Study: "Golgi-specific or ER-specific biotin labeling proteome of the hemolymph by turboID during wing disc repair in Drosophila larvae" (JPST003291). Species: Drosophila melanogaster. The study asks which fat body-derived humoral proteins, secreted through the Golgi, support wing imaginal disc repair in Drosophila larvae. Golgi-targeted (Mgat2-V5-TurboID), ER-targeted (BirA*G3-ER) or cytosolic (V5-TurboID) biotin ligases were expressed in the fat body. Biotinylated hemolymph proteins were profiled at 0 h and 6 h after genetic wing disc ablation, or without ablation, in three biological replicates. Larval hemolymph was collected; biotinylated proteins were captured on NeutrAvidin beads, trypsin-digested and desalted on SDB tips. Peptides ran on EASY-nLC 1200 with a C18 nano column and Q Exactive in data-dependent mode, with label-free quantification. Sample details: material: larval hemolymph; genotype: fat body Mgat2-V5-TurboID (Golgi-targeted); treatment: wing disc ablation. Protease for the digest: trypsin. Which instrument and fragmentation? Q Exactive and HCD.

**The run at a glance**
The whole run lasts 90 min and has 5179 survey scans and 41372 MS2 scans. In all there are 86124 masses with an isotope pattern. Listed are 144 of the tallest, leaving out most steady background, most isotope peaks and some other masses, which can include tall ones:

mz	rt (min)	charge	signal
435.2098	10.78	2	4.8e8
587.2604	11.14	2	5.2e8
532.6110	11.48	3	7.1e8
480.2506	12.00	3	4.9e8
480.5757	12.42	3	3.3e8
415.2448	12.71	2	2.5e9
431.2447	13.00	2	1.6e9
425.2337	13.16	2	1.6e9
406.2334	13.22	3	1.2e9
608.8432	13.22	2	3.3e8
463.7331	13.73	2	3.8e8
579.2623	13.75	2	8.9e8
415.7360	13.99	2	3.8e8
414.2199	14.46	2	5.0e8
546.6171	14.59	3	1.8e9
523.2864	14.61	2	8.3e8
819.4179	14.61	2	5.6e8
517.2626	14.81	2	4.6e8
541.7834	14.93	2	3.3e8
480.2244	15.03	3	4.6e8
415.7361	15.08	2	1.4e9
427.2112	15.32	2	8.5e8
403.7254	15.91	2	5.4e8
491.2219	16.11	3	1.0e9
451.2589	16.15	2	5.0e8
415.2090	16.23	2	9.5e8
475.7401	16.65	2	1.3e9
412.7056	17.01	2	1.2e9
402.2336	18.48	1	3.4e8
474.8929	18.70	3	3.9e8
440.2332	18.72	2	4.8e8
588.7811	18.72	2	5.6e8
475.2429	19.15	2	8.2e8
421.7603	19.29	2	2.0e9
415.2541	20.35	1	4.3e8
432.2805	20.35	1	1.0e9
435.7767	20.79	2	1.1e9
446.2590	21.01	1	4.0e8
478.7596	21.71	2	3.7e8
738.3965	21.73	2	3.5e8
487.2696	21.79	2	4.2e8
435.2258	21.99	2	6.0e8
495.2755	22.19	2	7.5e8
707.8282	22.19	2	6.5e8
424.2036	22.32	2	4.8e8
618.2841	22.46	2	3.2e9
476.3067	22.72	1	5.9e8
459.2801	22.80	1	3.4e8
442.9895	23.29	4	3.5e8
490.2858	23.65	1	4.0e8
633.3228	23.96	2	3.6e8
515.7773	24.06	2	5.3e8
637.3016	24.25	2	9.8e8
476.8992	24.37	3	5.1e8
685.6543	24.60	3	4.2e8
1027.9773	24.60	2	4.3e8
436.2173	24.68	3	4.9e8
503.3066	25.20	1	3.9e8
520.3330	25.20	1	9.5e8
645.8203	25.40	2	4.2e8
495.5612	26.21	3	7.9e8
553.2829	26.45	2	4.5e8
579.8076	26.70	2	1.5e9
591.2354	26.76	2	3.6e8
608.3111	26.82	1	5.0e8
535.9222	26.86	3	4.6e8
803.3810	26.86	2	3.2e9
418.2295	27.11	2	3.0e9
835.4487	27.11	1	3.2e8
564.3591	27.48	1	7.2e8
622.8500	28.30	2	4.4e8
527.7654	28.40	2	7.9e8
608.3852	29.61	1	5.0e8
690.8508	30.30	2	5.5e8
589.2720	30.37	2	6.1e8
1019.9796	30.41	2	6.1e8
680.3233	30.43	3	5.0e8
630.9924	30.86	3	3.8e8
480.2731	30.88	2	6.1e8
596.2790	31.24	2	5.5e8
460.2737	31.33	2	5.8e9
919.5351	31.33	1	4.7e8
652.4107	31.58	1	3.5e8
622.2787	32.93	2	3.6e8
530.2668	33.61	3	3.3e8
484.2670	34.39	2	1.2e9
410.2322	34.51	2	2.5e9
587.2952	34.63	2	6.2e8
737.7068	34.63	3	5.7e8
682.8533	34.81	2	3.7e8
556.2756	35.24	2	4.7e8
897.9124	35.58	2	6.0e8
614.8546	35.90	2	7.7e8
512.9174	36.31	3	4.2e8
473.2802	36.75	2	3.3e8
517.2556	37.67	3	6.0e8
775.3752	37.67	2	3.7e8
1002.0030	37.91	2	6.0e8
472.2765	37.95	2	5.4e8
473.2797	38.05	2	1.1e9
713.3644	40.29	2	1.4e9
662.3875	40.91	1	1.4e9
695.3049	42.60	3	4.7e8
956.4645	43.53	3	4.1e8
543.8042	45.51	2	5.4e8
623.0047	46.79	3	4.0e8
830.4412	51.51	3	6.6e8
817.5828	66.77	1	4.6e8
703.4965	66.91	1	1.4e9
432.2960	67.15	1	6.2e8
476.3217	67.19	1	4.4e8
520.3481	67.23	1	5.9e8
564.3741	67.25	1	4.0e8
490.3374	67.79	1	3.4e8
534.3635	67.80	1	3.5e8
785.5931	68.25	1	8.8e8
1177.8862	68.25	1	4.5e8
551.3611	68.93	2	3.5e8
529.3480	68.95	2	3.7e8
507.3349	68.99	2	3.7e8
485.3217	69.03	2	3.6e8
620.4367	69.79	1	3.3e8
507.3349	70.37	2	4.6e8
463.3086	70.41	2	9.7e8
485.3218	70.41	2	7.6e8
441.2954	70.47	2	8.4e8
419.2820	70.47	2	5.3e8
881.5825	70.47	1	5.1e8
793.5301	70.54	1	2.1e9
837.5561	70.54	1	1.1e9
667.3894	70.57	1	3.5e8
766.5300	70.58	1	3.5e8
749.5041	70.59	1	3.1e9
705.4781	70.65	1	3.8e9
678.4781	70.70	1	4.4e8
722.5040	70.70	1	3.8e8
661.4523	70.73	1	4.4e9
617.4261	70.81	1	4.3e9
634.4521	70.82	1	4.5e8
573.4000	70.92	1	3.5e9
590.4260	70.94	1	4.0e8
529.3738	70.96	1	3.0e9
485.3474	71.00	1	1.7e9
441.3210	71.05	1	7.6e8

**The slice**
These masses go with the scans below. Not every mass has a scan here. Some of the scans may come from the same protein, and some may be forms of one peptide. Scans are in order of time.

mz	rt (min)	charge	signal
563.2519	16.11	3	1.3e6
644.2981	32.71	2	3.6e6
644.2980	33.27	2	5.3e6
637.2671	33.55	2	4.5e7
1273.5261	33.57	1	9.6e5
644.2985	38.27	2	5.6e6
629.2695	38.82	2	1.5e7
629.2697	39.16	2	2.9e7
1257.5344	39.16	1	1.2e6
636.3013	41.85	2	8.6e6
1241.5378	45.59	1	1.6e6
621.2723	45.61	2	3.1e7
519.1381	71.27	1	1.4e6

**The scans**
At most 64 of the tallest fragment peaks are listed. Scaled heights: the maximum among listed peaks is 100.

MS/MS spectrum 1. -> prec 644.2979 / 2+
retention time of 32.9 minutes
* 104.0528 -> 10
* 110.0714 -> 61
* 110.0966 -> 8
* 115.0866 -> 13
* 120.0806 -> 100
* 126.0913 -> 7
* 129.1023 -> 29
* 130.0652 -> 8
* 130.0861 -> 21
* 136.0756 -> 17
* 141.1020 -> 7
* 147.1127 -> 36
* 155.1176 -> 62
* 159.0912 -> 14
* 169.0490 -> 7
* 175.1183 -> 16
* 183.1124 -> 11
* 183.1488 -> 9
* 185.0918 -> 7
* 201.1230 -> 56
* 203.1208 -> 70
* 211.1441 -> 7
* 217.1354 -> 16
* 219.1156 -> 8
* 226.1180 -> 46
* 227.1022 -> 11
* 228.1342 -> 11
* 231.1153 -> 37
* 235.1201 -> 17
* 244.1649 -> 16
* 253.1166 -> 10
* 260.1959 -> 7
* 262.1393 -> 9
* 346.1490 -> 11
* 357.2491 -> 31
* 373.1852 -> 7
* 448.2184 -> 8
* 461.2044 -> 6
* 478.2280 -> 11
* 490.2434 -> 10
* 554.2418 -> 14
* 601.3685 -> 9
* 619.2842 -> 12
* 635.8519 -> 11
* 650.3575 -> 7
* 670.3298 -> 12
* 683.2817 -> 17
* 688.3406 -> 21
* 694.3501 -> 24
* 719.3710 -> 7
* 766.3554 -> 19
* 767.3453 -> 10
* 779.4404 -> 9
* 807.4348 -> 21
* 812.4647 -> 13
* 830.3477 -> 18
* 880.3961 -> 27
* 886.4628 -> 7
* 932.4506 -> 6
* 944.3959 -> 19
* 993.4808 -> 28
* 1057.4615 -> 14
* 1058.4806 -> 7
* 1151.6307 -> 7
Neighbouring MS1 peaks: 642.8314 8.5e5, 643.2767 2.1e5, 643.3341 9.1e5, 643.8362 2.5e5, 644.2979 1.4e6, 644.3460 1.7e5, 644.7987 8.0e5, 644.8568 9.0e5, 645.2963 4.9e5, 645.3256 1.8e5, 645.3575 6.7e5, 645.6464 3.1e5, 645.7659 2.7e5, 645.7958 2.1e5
Assignments: 175.1183 [y1] | 554.2418 [y4] | 683.2817 [y5] | 830.3477 [y6] | 944.3959 [y7] | 1057.4615 [y8] | 231.1153 [b2] | 490.2434 [y4-64] | 619.2842 [y5-64] | 766.3554 [y6-64] | 880.3961 [y7-64] | 993.4808 [y8-64] | 203.1208 [a2] | 104.0528 [imm. M] | 120.0806 [imm. F]
ID: VMLNFETM[Oxidation]MR - low, 45%; or VMLNFETMM[Oxidation]R - low, 45%
These differ only in where the modification sits.
Protein: Larval serum protein 1 alpha chain (Lsp1alpha, P11995) (or a close relative)

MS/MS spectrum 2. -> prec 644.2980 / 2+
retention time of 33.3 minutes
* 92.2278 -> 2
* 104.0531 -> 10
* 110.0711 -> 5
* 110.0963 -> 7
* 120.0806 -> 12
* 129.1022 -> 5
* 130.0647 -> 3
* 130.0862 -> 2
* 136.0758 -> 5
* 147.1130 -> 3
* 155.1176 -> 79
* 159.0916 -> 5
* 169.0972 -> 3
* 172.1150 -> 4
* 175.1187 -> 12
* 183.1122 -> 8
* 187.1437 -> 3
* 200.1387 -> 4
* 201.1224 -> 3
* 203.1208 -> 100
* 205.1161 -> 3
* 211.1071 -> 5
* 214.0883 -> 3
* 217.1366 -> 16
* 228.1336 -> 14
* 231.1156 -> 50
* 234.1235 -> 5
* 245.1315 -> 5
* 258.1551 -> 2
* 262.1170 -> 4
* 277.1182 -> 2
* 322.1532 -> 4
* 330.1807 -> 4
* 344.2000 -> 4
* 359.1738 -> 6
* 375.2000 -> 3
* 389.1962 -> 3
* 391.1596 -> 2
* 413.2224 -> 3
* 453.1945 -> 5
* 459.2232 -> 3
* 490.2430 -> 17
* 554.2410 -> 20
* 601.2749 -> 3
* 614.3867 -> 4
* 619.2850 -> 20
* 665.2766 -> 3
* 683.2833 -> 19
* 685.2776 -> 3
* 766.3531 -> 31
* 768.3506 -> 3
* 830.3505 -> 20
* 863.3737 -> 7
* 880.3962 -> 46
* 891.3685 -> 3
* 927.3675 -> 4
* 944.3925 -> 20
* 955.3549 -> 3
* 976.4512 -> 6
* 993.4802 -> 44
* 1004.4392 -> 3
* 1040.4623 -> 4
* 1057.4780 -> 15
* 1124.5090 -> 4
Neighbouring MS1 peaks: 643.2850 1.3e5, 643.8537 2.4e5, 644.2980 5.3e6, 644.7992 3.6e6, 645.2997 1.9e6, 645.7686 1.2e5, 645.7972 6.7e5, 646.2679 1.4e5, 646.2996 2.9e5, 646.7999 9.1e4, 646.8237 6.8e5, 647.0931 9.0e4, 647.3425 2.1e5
Assignments: 175.1187 [y1] | 322.1532 [y2] | 453.1945 [y3] | 554.2410 [y4] | 683.2833 [y5] | 830.3505 [y6] | 944.3925 [y7] | 1057.4780 [y8] | 231.1156 [b2] | 344.2000 [b3] | 258.1551 [y2-64] | 389.1962 [y3-64] | 490.2430 [y4-64] | 619.2850 [y5-64] | 665.2766 [y5-18] | 766.3531 [y6-64] | 880.3962 [y7-64] | 927.3675 [y7-17] | 993.4802 [y8-64] | 203.1208 [a2] | 200.1387 [internal LN-28] | 217.1366 [internal ML-28] | 228.1336 [internal LN] | 234.1235 [internal NF-28] | 245.1315 [internal ML] | 262.1170 [internal NF] | 277.1182 [internal FE] | 359.1738 [internal MLN] | 375.2000 [internal LNF] | 391.1596 [internal NFE] | 104.0531 [imm. M] | 120.0806 [imm. F]
ID: VMLNFETMM[Oxidation]R - high, 90%; or VMLNFETM[Oxidation]MR - very low, 5%
These differ only in where the modification sits.
Protein: Larval serum protein 1 alpha chain (Lsp1alpha, P11995) (or a close relative)

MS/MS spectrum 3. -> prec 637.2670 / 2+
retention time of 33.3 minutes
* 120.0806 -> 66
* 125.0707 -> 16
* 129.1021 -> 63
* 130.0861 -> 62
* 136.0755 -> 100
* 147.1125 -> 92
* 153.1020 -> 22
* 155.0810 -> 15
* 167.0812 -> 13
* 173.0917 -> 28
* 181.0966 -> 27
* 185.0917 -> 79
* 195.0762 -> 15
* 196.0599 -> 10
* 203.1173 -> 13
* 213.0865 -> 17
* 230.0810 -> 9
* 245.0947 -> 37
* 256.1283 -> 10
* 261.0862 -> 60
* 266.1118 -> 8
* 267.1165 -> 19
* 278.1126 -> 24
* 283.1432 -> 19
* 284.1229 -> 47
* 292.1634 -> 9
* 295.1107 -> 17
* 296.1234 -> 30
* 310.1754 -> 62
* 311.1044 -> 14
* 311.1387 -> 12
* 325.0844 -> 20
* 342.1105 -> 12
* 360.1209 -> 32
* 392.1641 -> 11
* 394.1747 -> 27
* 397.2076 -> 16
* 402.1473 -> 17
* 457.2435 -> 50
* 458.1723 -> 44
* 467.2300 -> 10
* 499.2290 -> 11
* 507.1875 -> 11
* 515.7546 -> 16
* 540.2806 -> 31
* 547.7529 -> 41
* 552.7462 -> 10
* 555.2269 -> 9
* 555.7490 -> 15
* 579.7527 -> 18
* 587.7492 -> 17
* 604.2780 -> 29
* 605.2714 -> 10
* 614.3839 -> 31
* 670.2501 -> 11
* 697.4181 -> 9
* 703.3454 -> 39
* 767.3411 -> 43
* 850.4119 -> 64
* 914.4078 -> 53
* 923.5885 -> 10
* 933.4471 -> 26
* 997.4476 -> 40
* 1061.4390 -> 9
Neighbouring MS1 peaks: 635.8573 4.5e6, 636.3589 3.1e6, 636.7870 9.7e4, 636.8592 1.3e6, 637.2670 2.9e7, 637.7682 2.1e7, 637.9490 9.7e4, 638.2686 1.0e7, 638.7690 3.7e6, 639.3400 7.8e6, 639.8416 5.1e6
Assignments: 147.1125 [y1] | 310.1754 [y2] | 457.2435 [y3] | 604.2780 [y4] | 767.3411 [y5] | 914.4078 [y6] | 1061.4390 [y7] | 579.7527 [y8(2+)] | 213.0865 [b2] | 360.1209 [b3] | 507.1875 [b4] | 670.2501 [b5] | 129.1021 [y1-18] | 130.0861 [y1-17] | 292.1634 [y2-18] | 540.2806 [y4-64] | 703.3454 [y5-64] | 850.4119 [y6-64] | 997.4476 [y7-64] | 547.7529 [y8-64(2+)] | 195.0762 [b2-18] | 296.1234 [b3-64] | 342.1105 [b3-18] | 185.0917 [a2] | 245.0947 [internal PM[Oxidation]] | 267.1165 [internal M[Oxidation]F-28] | 283.1432 [internal FY-28] | 295.1107 [internal M[Oxidation]F] | 311.1044 [internal YM[Oxidation]] | 311.1387 [internal FY] | 392.1641 [internal PM[Oxidation]F] | 458.1723 [internal M[Oxidation]FY] | 555.2269 [internal PM[Oxidation]FY] | 120.0806 [imm. F] | 136.0755 [imm. Y]
ID: DPM[Oxidation]FYM[Oxidation]FYK - very high, 99%
Protein: Larval serum protein 1 alpha chain (Lsp1alpha, P11995)

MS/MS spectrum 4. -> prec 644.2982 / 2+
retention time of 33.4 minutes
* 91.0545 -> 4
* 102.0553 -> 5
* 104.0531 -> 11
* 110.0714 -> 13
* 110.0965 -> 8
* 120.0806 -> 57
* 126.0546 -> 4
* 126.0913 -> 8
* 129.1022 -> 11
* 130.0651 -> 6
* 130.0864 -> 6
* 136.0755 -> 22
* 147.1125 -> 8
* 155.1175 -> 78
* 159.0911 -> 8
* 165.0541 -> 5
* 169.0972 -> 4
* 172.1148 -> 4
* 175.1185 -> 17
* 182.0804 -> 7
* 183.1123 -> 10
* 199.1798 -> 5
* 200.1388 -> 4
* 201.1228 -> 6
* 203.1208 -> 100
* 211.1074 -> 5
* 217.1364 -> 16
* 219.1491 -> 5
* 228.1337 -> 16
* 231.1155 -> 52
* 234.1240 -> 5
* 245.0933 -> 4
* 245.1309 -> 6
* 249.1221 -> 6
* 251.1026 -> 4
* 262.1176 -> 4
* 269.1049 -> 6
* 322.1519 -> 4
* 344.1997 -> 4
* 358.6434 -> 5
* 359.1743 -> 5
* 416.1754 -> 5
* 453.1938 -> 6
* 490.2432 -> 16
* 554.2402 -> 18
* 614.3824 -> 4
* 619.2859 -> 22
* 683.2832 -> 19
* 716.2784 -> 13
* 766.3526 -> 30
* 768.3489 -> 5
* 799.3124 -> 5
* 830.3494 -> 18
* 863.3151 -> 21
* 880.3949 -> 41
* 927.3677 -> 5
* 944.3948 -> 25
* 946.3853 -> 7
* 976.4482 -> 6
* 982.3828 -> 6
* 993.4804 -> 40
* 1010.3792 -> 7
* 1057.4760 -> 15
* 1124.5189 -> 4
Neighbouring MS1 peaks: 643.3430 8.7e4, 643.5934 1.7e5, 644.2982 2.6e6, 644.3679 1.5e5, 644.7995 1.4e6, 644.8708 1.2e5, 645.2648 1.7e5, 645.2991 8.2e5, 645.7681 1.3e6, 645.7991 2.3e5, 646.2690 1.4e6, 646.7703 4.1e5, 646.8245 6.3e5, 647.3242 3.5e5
The same precursor as scan 2 and at about the same time. Recurring here: scan 2's y1, y2, y3, y4, y5, y6, y7 and y8.
Assignments: 175.1185 [y1] | 322.1519 [y2] | 453.1938 [y3] | 554.2402 [y4] | 683.2832 [y5] | 830.3494 [y6] | 944.3948 [y7] | 1057.4760 [y8] | 231.1155 [b2] | 344.1997 [b3] | 490.2432 [y4-64] | 619.2859 [y5-64] | 766.3526 [y6-64] | 880.3949 [y7-64] | 927.3677 [y7-17] | 993.4804 [y8-64] | 1124.5189 [y9-64] | 203.1208 [a2] | 359.1743 [internal MLN] | 102.0553 [imm. E] | 104.0531 [imm. M] | 120.0806 [imm. F]
ID: VMLNFETMM[Oxidation]R - high, 85%; or VMLNFETM[Oxidation]MR - very low, 10%
These differ only in where the modification sits.
Protein: Larval serum protein 1 alpha chain (Lsp1alpha, P11995) (or a close relative)

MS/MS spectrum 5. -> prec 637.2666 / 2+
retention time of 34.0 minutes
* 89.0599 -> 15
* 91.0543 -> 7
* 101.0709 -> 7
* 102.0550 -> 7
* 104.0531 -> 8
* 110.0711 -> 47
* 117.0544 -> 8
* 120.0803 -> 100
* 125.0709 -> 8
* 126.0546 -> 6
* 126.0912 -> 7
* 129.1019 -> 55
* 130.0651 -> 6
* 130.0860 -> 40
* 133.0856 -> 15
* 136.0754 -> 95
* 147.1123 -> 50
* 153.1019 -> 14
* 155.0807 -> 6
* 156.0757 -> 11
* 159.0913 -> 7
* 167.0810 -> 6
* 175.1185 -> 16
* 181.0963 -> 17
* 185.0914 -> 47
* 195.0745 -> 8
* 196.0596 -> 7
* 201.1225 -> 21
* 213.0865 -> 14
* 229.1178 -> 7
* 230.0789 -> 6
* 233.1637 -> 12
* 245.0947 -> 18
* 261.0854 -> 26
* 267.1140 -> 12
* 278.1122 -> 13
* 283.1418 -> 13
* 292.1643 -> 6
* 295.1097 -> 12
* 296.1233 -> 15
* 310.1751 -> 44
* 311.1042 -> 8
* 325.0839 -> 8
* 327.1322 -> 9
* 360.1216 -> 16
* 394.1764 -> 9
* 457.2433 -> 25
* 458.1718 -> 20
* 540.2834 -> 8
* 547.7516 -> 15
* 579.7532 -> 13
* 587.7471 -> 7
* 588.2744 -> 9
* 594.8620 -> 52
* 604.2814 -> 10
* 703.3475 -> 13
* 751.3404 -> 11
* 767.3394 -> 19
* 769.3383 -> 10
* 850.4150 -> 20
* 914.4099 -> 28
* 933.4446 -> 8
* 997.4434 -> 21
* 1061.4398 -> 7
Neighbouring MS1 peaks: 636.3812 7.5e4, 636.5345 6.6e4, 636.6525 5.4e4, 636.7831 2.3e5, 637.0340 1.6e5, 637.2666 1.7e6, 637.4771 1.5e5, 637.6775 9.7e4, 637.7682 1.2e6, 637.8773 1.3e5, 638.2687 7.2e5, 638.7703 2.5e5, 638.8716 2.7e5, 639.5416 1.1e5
Same precursor as scan 3. Shared peaks include scan 3's y1, y2, y3, y4, y5, y6, y7 and y8(2+).
Assignments: 147.1123 [y1] | 310.1751 [y2] | 457.2433 [y3] | 604.2814 [y4] | 767.3394 [y5] | 914.4099 [y6] | 1061.4398 [y7] | 579.7532 [y8(2+)] | 213.0865 [b2] | 360.1216 [b3] | 129.1019 [y1-18] | 130.0860 [y1-17] | 292.1643 [y2-18] | 540.2834 [y4-64] | 703.3475 [y5-64] | 850.4150 [y6-64] | 997.4434 [y7-64] | 547.7516 [y8-64(2+)] | 195.0745 [b2-18] | 296.1233 [b3-64] | 185.0914 [a2] | 245.0947 [internal PM[Oxidation]] | 267.1140 [internal M[Oxidation]F-28] | 295.1097 [internal M[Oxidation]F] | 311.1042 [internal YM[Oxidation]] | 458.1718 [internal M[Oxidation]FY] | 104.0531 [imm. M] | 120.0803 [imm. F] | 136.0754 [imm. Y]
ID: DPM[Oxidation]FYM[Oxidation]FYK - moderate, 75%; or DPM[Oxidation]YYMFYK - very low, 25%
Different peptides fit this precursor.
Protein: Larval serum protein 1 alpha chain (Lsp1alpha, P11995), if the peptide is right

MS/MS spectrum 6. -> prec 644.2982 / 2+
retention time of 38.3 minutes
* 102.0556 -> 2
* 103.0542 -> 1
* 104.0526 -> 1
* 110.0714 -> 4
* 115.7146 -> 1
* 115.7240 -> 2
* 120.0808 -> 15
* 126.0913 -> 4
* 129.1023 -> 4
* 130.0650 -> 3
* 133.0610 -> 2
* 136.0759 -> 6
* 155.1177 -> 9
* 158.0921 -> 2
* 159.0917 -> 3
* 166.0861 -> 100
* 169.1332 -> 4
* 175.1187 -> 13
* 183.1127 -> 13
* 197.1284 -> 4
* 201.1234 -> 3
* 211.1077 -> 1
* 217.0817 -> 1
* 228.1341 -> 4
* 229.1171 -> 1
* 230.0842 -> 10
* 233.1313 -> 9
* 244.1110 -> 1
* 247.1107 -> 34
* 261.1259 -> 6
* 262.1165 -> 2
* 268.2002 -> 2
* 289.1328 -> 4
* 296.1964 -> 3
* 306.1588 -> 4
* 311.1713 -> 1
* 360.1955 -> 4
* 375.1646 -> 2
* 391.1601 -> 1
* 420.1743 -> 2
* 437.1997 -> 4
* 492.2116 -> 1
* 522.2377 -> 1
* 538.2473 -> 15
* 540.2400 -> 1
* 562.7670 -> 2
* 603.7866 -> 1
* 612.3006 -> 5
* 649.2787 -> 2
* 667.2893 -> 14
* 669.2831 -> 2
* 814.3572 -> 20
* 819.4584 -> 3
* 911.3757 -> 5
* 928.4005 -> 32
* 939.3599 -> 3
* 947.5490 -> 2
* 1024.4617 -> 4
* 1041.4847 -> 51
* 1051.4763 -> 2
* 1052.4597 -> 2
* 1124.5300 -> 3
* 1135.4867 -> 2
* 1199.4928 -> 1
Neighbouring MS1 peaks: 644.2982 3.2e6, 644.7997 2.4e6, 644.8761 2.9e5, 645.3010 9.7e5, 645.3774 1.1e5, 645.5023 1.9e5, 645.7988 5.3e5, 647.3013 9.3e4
Assignments: 175.1187 [y1] | 306.1588 [y2] | 437.1997 [y3] | 538.2473 [y4] | 667.2893 [y5] | 814.3572 [y6] | 928.4005 [y7] | 1041.4847 [y8] | 247.1107 [b2] | 360.1955 [b3] | 158.0921 [y1-17] | 289.1328 [y2-17] | 420.1743 [y3-17] | 649.2787 [y5-18] | 911.3757 [y7-17] | 1024.4617 [y8-17] | 183.1127 [b2-64] | 296.1964 [b3-64] | 612.3006 [parent-64(2+)] | 228.1341 [internal LN] | 233.1313 [internal M[Oxidation]L-28] | 261.1259 [internal M[Oxidation]L] | 262.1165 [internal NF] | 391.1601 [internal NFE] | 492.2116 [internal NFET] | 522.2377 [internal M[Oxidation]LNF] | 102.0556 [imm. E] | 104.0526 [imm. M] | 120.0808 [imm. F]
ID: VM[Oxidation]LNFETMMR - very high, 99%
Protein: Larval serum protein 1 alpha chain (Lsp1alpha, P11995) (or a close relative)

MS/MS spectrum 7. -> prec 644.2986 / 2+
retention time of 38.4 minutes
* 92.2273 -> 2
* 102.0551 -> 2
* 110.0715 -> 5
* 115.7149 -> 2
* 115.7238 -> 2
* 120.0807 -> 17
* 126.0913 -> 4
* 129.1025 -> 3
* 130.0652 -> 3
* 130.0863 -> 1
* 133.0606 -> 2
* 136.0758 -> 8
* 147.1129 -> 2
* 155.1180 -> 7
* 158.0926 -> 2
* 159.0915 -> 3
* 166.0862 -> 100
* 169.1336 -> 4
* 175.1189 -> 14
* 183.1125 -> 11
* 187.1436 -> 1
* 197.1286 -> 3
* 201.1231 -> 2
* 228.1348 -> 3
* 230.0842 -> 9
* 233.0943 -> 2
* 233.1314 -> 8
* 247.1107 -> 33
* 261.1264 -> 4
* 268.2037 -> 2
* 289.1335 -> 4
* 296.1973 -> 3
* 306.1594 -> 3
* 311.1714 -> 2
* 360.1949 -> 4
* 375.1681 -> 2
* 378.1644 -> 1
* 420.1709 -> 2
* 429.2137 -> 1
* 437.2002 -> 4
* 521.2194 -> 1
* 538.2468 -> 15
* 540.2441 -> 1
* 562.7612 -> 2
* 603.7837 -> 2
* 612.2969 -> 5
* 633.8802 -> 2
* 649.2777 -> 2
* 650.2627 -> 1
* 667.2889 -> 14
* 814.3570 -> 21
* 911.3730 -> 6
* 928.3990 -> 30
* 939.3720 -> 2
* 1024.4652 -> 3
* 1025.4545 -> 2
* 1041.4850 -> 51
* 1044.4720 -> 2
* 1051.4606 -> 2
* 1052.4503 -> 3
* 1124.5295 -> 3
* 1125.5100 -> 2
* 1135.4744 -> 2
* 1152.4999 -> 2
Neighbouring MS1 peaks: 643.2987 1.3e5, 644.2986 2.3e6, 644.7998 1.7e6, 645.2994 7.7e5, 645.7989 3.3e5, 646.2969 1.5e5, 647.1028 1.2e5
Same precursor as scan 6 and at about the same time. The peaks in common include scan 6's y1, y2, y3, y4, y5, y6, y7 and y8.
Assignments: 175.1189 [y1] | 306.1594 [y2] | 437.2002 [y3] | 538.2468 [y4] | 667.2889 [y5] | 814.3570 [y6] | 928.3990 [y7] | 1041.4850 [y8] | 247.1107 [b2] | 360.1949 [b3] | 158.0926 [y1-17] | 289.1335 [y2-17] | 420.1709 [y3-17] | 521.2194 [y4-17] | 649.2777 [y5-18] | 650.2627 [y5-17] | 911.3730 [y7-17] | 1024.4652 [y8-17] | 183.1125 [b2-64] | 296.1973 [b3-64] | 612.2969 [parent-64(2+)] | 228.1348 [internal LN] | 233.0943 [internal TM] | 233.1314 [internal M[Oxidation]L-28] | 261.1264 [internal M[Oxidation]L] | 375.1681 [internal M[Oxidation]LN] | 378.1644 [internal FET] | 102.0551 [imm. E] | 120.0807 [imm. F]
ID: VM[Oxidation]LNFETMMR - very high, 99%
Protein: Larval serum protein 1 alpha chain (Lsp1alpha, P11995) (or a close relative)

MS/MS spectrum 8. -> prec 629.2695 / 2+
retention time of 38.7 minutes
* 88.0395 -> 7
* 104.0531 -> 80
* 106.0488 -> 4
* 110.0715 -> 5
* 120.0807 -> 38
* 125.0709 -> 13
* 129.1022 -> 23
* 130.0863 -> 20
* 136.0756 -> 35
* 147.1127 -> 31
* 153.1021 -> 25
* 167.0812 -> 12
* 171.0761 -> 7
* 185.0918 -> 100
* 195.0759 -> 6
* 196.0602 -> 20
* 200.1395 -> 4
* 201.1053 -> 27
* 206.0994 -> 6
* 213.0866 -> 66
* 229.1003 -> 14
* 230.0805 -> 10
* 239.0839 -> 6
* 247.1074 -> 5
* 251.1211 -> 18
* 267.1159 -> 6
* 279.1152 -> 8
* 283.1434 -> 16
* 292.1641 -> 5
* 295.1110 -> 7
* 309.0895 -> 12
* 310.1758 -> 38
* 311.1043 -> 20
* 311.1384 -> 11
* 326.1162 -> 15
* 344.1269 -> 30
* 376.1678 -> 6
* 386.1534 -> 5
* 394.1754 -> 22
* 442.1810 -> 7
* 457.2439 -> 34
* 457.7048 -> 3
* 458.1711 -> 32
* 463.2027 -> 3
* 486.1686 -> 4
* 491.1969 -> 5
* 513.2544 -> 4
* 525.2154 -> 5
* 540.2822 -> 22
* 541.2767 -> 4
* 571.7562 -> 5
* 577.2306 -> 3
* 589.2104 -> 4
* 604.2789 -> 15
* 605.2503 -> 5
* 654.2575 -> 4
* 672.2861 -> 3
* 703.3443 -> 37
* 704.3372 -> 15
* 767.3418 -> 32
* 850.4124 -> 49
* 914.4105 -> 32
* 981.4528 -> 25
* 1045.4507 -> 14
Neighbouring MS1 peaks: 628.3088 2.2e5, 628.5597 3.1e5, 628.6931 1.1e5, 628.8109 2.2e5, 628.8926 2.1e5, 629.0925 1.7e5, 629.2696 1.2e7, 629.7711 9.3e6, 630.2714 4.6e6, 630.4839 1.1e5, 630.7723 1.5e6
Relative to scan 3, the neutral mass is about 16.00 Da lighter. Recurring here: scan 3's b2, y1, y2, y3, y4, y5 and y6. Shifted by that mass, divided by the ion's charge: scan 3's b3 to 344.1269, b4 to 491.1969, b5 to 654.2575, y7 to 1045.4507, y8(2+) to 571.7562.
Assignments: 147.1127 [y1] | 310.1758 [y2] | 457.2439 [y3] | 604.2789 [y4] | 767.3418 [y5] | 914.4105 [y6] | 457.7048 [y6(2+)] | 1045.4507 [y7] | 571.7562 [y8(2+)] | 213.0866 [b2] | 344.1269 [b3] | 491.1969 [b4] | 654.2575 [b5] | 129.1022 [y1-18] | 130.0863 [y1-17] | 292.1641 [y2-18] | 540.2822 [y4-64] | 703.3443 [y5-64] | 850.4124 [y6-64] | 981.4528 [y7-64] | 195.0759 [b2-18] | 326.1162 [b3-18] | 88.0395 [a1] | 185.0918 [a2] | 463.2027 [a4] | 201.1053 [internal PM-28] | 229.1003 [internal PM] | 251.1211 [internal MF-28] | 267.1159 [internal M[Oxidation]F-28] | 279.1152 [internal MF] | 283.1434 [internal FY-28] | 295.1110 [internal M[Oxidation]F] | 311.1043 [internal YM[Oxidation]] | 311.1384 [internal FY] | 376.1678 [internal PMF] | 442.1810 [internal MFY] | 458.1711 [internal FYM[Oxidation]] | 589.2104 [internal MFYM[Oxidation]] | 104.0531 [imm. M] | 120.0807 [imm. F] | 136.0756 [imm. Y]
ID: DPMFYM[Oxidation]FYK - very high, 99%
Protein: Larval serum protein 1 alpha chain (Lsp1alpha, P11995)

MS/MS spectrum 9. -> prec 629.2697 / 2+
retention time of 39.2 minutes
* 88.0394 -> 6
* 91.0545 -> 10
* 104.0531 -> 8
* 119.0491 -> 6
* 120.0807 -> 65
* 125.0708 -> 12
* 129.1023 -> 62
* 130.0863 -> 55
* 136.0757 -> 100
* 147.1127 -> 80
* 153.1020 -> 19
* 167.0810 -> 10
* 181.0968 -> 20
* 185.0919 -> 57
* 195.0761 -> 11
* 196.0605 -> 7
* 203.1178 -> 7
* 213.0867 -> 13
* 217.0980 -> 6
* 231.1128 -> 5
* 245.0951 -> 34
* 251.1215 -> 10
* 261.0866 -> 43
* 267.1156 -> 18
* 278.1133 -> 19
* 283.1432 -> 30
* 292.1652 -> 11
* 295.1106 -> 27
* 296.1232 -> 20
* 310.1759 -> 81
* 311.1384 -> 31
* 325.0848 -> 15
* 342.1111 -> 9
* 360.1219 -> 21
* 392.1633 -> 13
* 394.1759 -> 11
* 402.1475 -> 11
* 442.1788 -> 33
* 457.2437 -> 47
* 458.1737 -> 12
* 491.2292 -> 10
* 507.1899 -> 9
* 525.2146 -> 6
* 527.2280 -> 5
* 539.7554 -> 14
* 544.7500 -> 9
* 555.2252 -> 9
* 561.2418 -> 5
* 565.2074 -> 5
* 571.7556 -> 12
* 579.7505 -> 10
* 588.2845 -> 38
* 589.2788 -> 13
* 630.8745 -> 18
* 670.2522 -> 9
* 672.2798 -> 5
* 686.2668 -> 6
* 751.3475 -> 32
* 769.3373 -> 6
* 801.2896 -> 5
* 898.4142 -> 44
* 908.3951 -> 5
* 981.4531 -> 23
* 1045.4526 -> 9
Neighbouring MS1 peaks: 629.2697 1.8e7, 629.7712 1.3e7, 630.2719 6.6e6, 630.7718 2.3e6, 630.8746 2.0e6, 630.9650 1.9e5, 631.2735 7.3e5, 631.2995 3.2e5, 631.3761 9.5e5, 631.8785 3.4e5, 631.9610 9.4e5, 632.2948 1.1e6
The same precursor as scan 8. A modification may sit on another residue here, which would move the fragments between the two sites. Shared peaks include that scan's b2, y1, y2, y3, y7 and y8(2+).
Assignments: 147.1127 [y1] | 310.1759 [y2] | 457.2437 [y3] | 588.2845 [y4] | 751.3475 [y5] | 898.4142 [y6] | 1045.4526 [y7] | 571.7556 [y8(2+)] | 213.0867 [b2] | 360.1219 [b3] | 507.1899 [b4] | 670.2522 [b5] | 801.2896 [b6] | 129.1023 [y1-18] | 130.0863 [y1-17] | 292.1652 [y2-18] | 981.4531 [y7-64] | 539.7554 [y8-64(2+)] | 195.0761 [b2-18] | 296.1232 [b3-64] | 342.1111 [b3-18] | 88.0394 [a1] | 185.0919 [a2] | 217.0980 [internal PM[Oxidation]-28] | 245.0951 [internal PM[Oxidation]] | 267.1156 [internal M[Oxidation]F-28] | 283.1432 [internal FY-28] | 295.1106 [internal M[Oxidation]F] | 311.1384 [internal FY] | 392.1633 [internal PM[Oxidation]F] | 442.1788 [internal FYM] | 458.1737 [internal M[Oxidation]FY] | 555.2252 [internal PM[Oxidation]FY] | 686.2668 [internal PM[Oxidation]FYM] | 104.0531 [imm. M] | 120.0807 [imm. F] | 136.0757 [imm. Y]
ID: DPM[Oxidation]FYMFYK - very high, 99%
Protein: Larval serum protein 1 alpha chain (Lsp1alpha, P11995)

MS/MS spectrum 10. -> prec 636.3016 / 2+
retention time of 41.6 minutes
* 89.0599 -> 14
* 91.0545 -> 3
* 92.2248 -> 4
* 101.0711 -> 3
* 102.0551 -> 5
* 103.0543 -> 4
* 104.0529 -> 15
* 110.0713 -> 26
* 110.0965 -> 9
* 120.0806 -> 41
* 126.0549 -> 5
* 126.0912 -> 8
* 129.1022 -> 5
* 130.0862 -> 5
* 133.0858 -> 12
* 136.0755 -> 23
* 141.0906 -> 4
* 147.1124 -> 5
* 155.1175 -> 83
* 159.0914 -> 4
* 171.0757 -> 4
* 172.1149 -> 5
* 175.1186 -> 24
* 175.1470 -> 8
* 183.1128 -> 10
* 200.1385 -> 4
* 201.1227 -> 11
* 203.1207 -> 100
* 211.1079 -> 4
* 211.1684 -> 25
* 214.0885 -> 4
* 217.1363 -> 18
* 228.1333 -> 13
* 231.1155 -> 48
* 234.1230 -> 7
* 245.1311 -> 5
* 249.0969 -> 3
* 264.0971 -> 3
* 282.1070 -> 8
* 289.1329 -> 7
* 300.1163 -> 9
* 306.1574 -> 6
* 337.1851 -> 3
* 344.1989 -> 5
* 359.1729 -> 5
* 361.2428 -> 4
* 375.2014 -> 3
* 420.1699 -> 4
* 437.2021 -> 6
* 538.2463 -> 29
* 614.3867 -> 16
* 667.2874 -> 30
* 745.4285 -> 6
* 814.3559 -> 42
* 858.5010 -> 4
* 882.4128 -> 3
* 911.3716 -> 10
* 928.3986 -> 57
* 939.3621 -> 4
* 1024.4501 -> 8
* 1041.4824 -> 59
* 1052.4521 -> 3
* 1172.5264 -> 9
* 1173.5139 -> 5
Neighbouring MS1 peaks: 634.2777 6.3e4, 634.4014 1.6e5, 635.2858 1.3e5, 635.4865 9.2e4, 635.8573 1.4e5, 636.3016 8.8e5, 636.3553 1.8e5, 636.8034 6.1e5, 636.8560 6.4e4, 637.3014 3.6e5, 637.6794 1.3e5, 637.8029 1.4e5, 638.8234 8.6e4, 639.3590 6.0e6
Against scan 2, the neutral mass is about 15.99 Da lighter. The peaks in common include that scan's b2, b3 and y1. Shifted by that mass: scan 2's y2 to 306.1574, y3 to 437.2021, y4 to 538.2463, y5 to 667.2874, y6 to 814.3559.
Assignments: 175.1186 [y1] | 306.1574 [y2] | 437.2021 [y3] | 538.2463 [y4] | 667.2874 [y5] | 814.3559 [y6] | 928.3986 [y7] | 1041.4824 [y8] | 1172.5264 [y9] | 231.1155 [b2] | 344.1989 [b3] | 289.1329 [y2-17] | 420.1699 [y3-17] | 911.3716 [y7-17] | 1024.4501 [y8-17] | 203.1207 [a2] | 200.1385 [internal LN-28] | 217.1363 [internal ML-28] | 228.1333 [internal LN] | 245.1311 [internal ML] | 359.1729 [internal MLN] | 375.2014 [internal LNF] | 102.0551 [imm. E] | 104.0529 [imm. M] | 120.0806 [imm. F]
ID: VMLNFETMMR - very high, 99%
Protein: Larval serum protein 1 alpha chain (Lsp1alpha, P11995) (or a close relative)

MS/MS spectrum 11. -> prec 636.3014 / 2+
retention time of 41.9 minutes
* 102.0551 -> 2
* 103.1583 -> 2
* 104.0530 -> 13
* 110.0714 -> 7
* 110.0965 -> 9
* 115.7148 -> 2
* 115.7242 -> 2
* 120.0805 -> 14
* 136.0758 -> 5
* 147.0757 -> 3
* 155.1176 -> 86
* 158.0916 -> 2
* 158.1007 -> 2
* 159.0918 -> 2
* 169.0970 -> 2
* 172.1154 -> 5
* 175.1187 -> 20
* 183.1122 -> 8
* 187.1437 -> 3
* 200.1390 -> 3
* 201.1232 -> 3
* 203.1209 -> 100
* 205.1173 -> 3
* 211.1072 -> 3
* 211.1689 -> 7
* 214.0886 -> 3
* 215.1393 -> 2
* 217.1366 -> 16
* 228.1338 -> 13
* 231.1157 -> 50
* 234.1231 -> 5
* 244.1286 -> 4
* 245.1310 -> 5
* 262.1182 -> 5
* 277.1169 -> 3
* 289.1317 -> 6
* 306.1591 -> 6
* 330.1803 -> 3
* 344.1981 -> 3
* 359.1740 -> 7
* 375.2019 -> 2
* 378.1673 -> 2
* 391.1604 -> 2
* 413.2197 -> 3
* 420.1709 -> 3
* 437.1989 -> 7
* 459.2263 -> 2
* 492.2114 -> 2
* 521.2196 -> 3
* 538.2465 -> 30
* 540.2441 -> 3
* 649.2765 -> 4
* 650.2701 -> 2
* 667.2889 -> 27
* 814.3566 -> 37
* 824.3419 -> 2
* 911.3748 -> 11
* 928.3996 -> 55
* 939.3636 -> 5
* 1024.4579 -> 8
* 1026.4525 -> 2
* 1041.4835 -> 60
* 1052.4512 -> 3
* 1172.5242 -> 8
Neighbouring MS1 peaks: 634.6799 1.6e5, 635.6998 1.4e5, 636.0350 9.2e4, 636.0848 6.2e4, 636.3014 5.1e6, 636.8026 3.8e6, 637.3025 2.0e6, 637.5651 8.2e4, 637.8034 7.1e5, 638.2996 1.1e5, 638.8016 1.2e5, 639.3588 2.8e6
Same precursor as scan 10 and at about the same time. Recurring here: scan 10's y2, y3, y4, y5, y6, y7, y8 and y9.
Assignments: 175.1187 [y1] | 306.1591 [y2] | 437.1989 [y3] | 538.2465 [y4] | 667.2889 [y5] | 814.3566 [y6] | 928.3996 [y7] | 1041.4835 [y8] | 1172.5242 [y9] | 231.1157 [b2] | 344.1981 [b3] | 158.0916 [y1-17] | 289.1317 [y2-17] | 420.1709 [y3-17] | 521.2196 [y4-17] | 649.2765 [y5-18] | 911.3748 [y7-17] | 1024.4579 [y8-17] | 203.1209 [a2] | 200.1390 [internal LN-28] | 217.1366 [internal ML-28] | 228.1338 [internal LN] | 234.1231 [internal NF-28] | 245.1310 [internal ML] | 262.1182 [internal NF] | 277.1169 [internal FE] | 359.1740 [internal MLN] | 375.2019 [internal LNF] | 378.1673 [internal FET] | 391.1604 [internal NFE] | 492.2114 [internal NFET] | 102.0551 [imm. E] | 104.0530 [imm. M] | 120.0805 [imm. F]
ID: VMLNFETMMR - very high, 99%
Protein: Larval serum protein 1 alpha chain (Lsp1alpha, P11995) (or a close relative)

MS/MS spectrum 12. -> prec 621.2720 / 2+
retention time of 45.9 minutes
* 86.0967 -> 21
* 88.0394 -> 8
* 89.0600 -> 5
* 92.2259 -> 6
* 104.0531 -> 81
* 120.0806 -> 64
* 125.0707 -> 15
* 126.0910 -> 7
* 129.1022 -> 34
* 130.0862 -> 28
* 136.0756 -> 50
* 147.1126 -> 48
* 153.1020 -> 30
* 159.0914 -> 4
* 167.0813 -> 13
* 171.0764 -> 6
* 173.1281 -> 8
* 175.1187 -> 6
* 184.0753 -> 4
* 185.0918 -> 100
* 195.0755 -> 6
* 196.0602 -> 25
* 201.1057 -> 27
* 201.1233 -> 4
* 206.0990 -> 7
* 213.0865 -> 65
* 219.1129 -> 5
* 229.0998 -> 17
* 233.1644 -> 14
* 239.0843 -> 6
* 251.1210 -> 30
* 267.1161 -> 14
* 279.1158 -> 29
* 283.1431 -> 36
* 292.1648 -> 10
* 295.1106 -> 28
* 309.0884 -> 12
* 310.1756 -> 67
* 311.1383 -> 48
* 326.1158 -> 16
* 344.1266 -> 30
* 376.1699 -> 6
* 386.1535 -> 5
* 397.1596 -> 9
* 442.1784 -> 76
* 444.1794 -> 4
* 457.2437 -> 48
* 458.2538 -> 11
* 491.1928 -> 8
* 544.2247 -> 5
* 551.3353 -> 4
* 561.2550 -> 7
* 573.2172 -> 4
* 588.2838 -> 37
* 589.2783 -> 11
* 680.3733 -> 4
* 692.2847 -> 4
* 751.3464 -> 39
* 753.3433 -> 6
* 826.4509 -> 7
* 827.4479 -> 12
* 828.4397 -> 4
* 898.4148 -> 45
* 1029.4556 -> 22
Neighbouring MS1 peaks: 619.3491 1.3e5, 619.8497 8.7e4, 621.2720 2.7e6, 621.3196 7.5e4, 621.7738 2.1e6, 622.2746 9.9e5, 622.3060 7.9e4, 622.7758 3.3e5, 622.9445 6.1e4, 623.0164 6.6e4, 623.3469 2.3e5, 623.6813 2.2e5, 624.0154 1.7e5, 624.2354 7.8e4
Relative to scan 8, the neutral mass is about 15.99 Da lighter. Shared peaks include that scan's b2, b3, b4, y1, y2 and y3. Moved by the same mass: scan 8's y4 to 588.2838, y5 to 751.3464, y6 to 898.4148, y7 to 1029.4556.
Assignments: 147.1126 [y1] | 310.1756 [y2] | 457.2437 [y3] | 588.2838 [y4] | 751.3464 [y5] | 898.4148 [y6] | 1029.4556 [y7] | 213.0865 [b2] | 344.1266 [b3] | 491.1928 [b4] | 129.1022 [y1-18] | 130.0862 [y1-17] | 292.1648 [y2-18] | 195.0755 [b2-18] | 326.1158 [b3-18] | 88.0394 [a1] | 185.0918 [a2] | 201.1057 [internal PM-28] | 229.0998 [internal PM] | 251.1210 [internal MF-28] | 267.1161 [internal YM-28] | 279.1158 [internal MF] | 283.1431 [internal FY-28] | 295.1106 [internal YM] | 311.1383 [internal FY] | 376.1699 [internal PMF] | 442.1784 [internal MFY] | 573.2172 [internal MFYM] | 104.0531 [imm. M] | 120.0806 [imm. F] | 136.0756 [imm. Y]
ID: DPMFYMFYK - very high, 99%
Protein: Larval serum protein 1 alpha chain (Lsp1alpha, P11995)

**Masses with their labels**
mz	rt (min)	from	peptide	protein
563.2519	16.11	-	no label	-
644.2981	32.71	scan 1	VMLNFETM[Oxidation]MR (site uncertain)	Lsp1alpha (or a close relative)
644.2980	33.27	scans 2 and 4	VMLNFETMM[Oxidation]R (site uncertain)	Lsp1alpha (or a close relative)
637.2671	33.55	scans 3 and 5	DPM[Oxidation]FYM[Oxidation]FYK	Lsp1alpha
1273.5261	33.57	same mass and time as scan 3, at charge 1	DPM[Oxidation]FYM[Oxidation]FYK	Lsp1alpha
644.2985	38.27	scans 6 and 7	VM[Oxidation]LNFETMMR	Lsp1alpha (or a close relative)
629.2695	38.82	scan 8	DPMFYM[Oxidation]FYK	Lsp1alpha
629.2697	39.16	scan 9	DPM[Oxidation]FYMFYK	Lsp1alpha
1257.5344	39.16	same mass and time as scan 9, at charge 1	DPM[Oxidation]FYMFYK	Lsp1alpha
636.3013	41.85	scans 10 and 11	VMLNFETMMR	Lsp1alpha (or a close relative)
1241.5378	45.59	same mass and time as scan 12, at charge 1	DPMFYMFYK	Lsp1alpha
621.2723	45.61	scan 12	DPMFYMFYK	Lsp1alpha
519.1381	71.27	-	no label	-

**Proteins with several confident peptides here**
- Scans 1, 2, 3, 4, 6, 7, 8, 9, 10, 11 and 12: 2 peptides of Larval serum protein 1 alpha chain (Lsp1alpha, P11995). These scans cover residues 499-517 of its 816 residues. 1 of the peptides could also come from a close relative. Scan 5 may belong here too.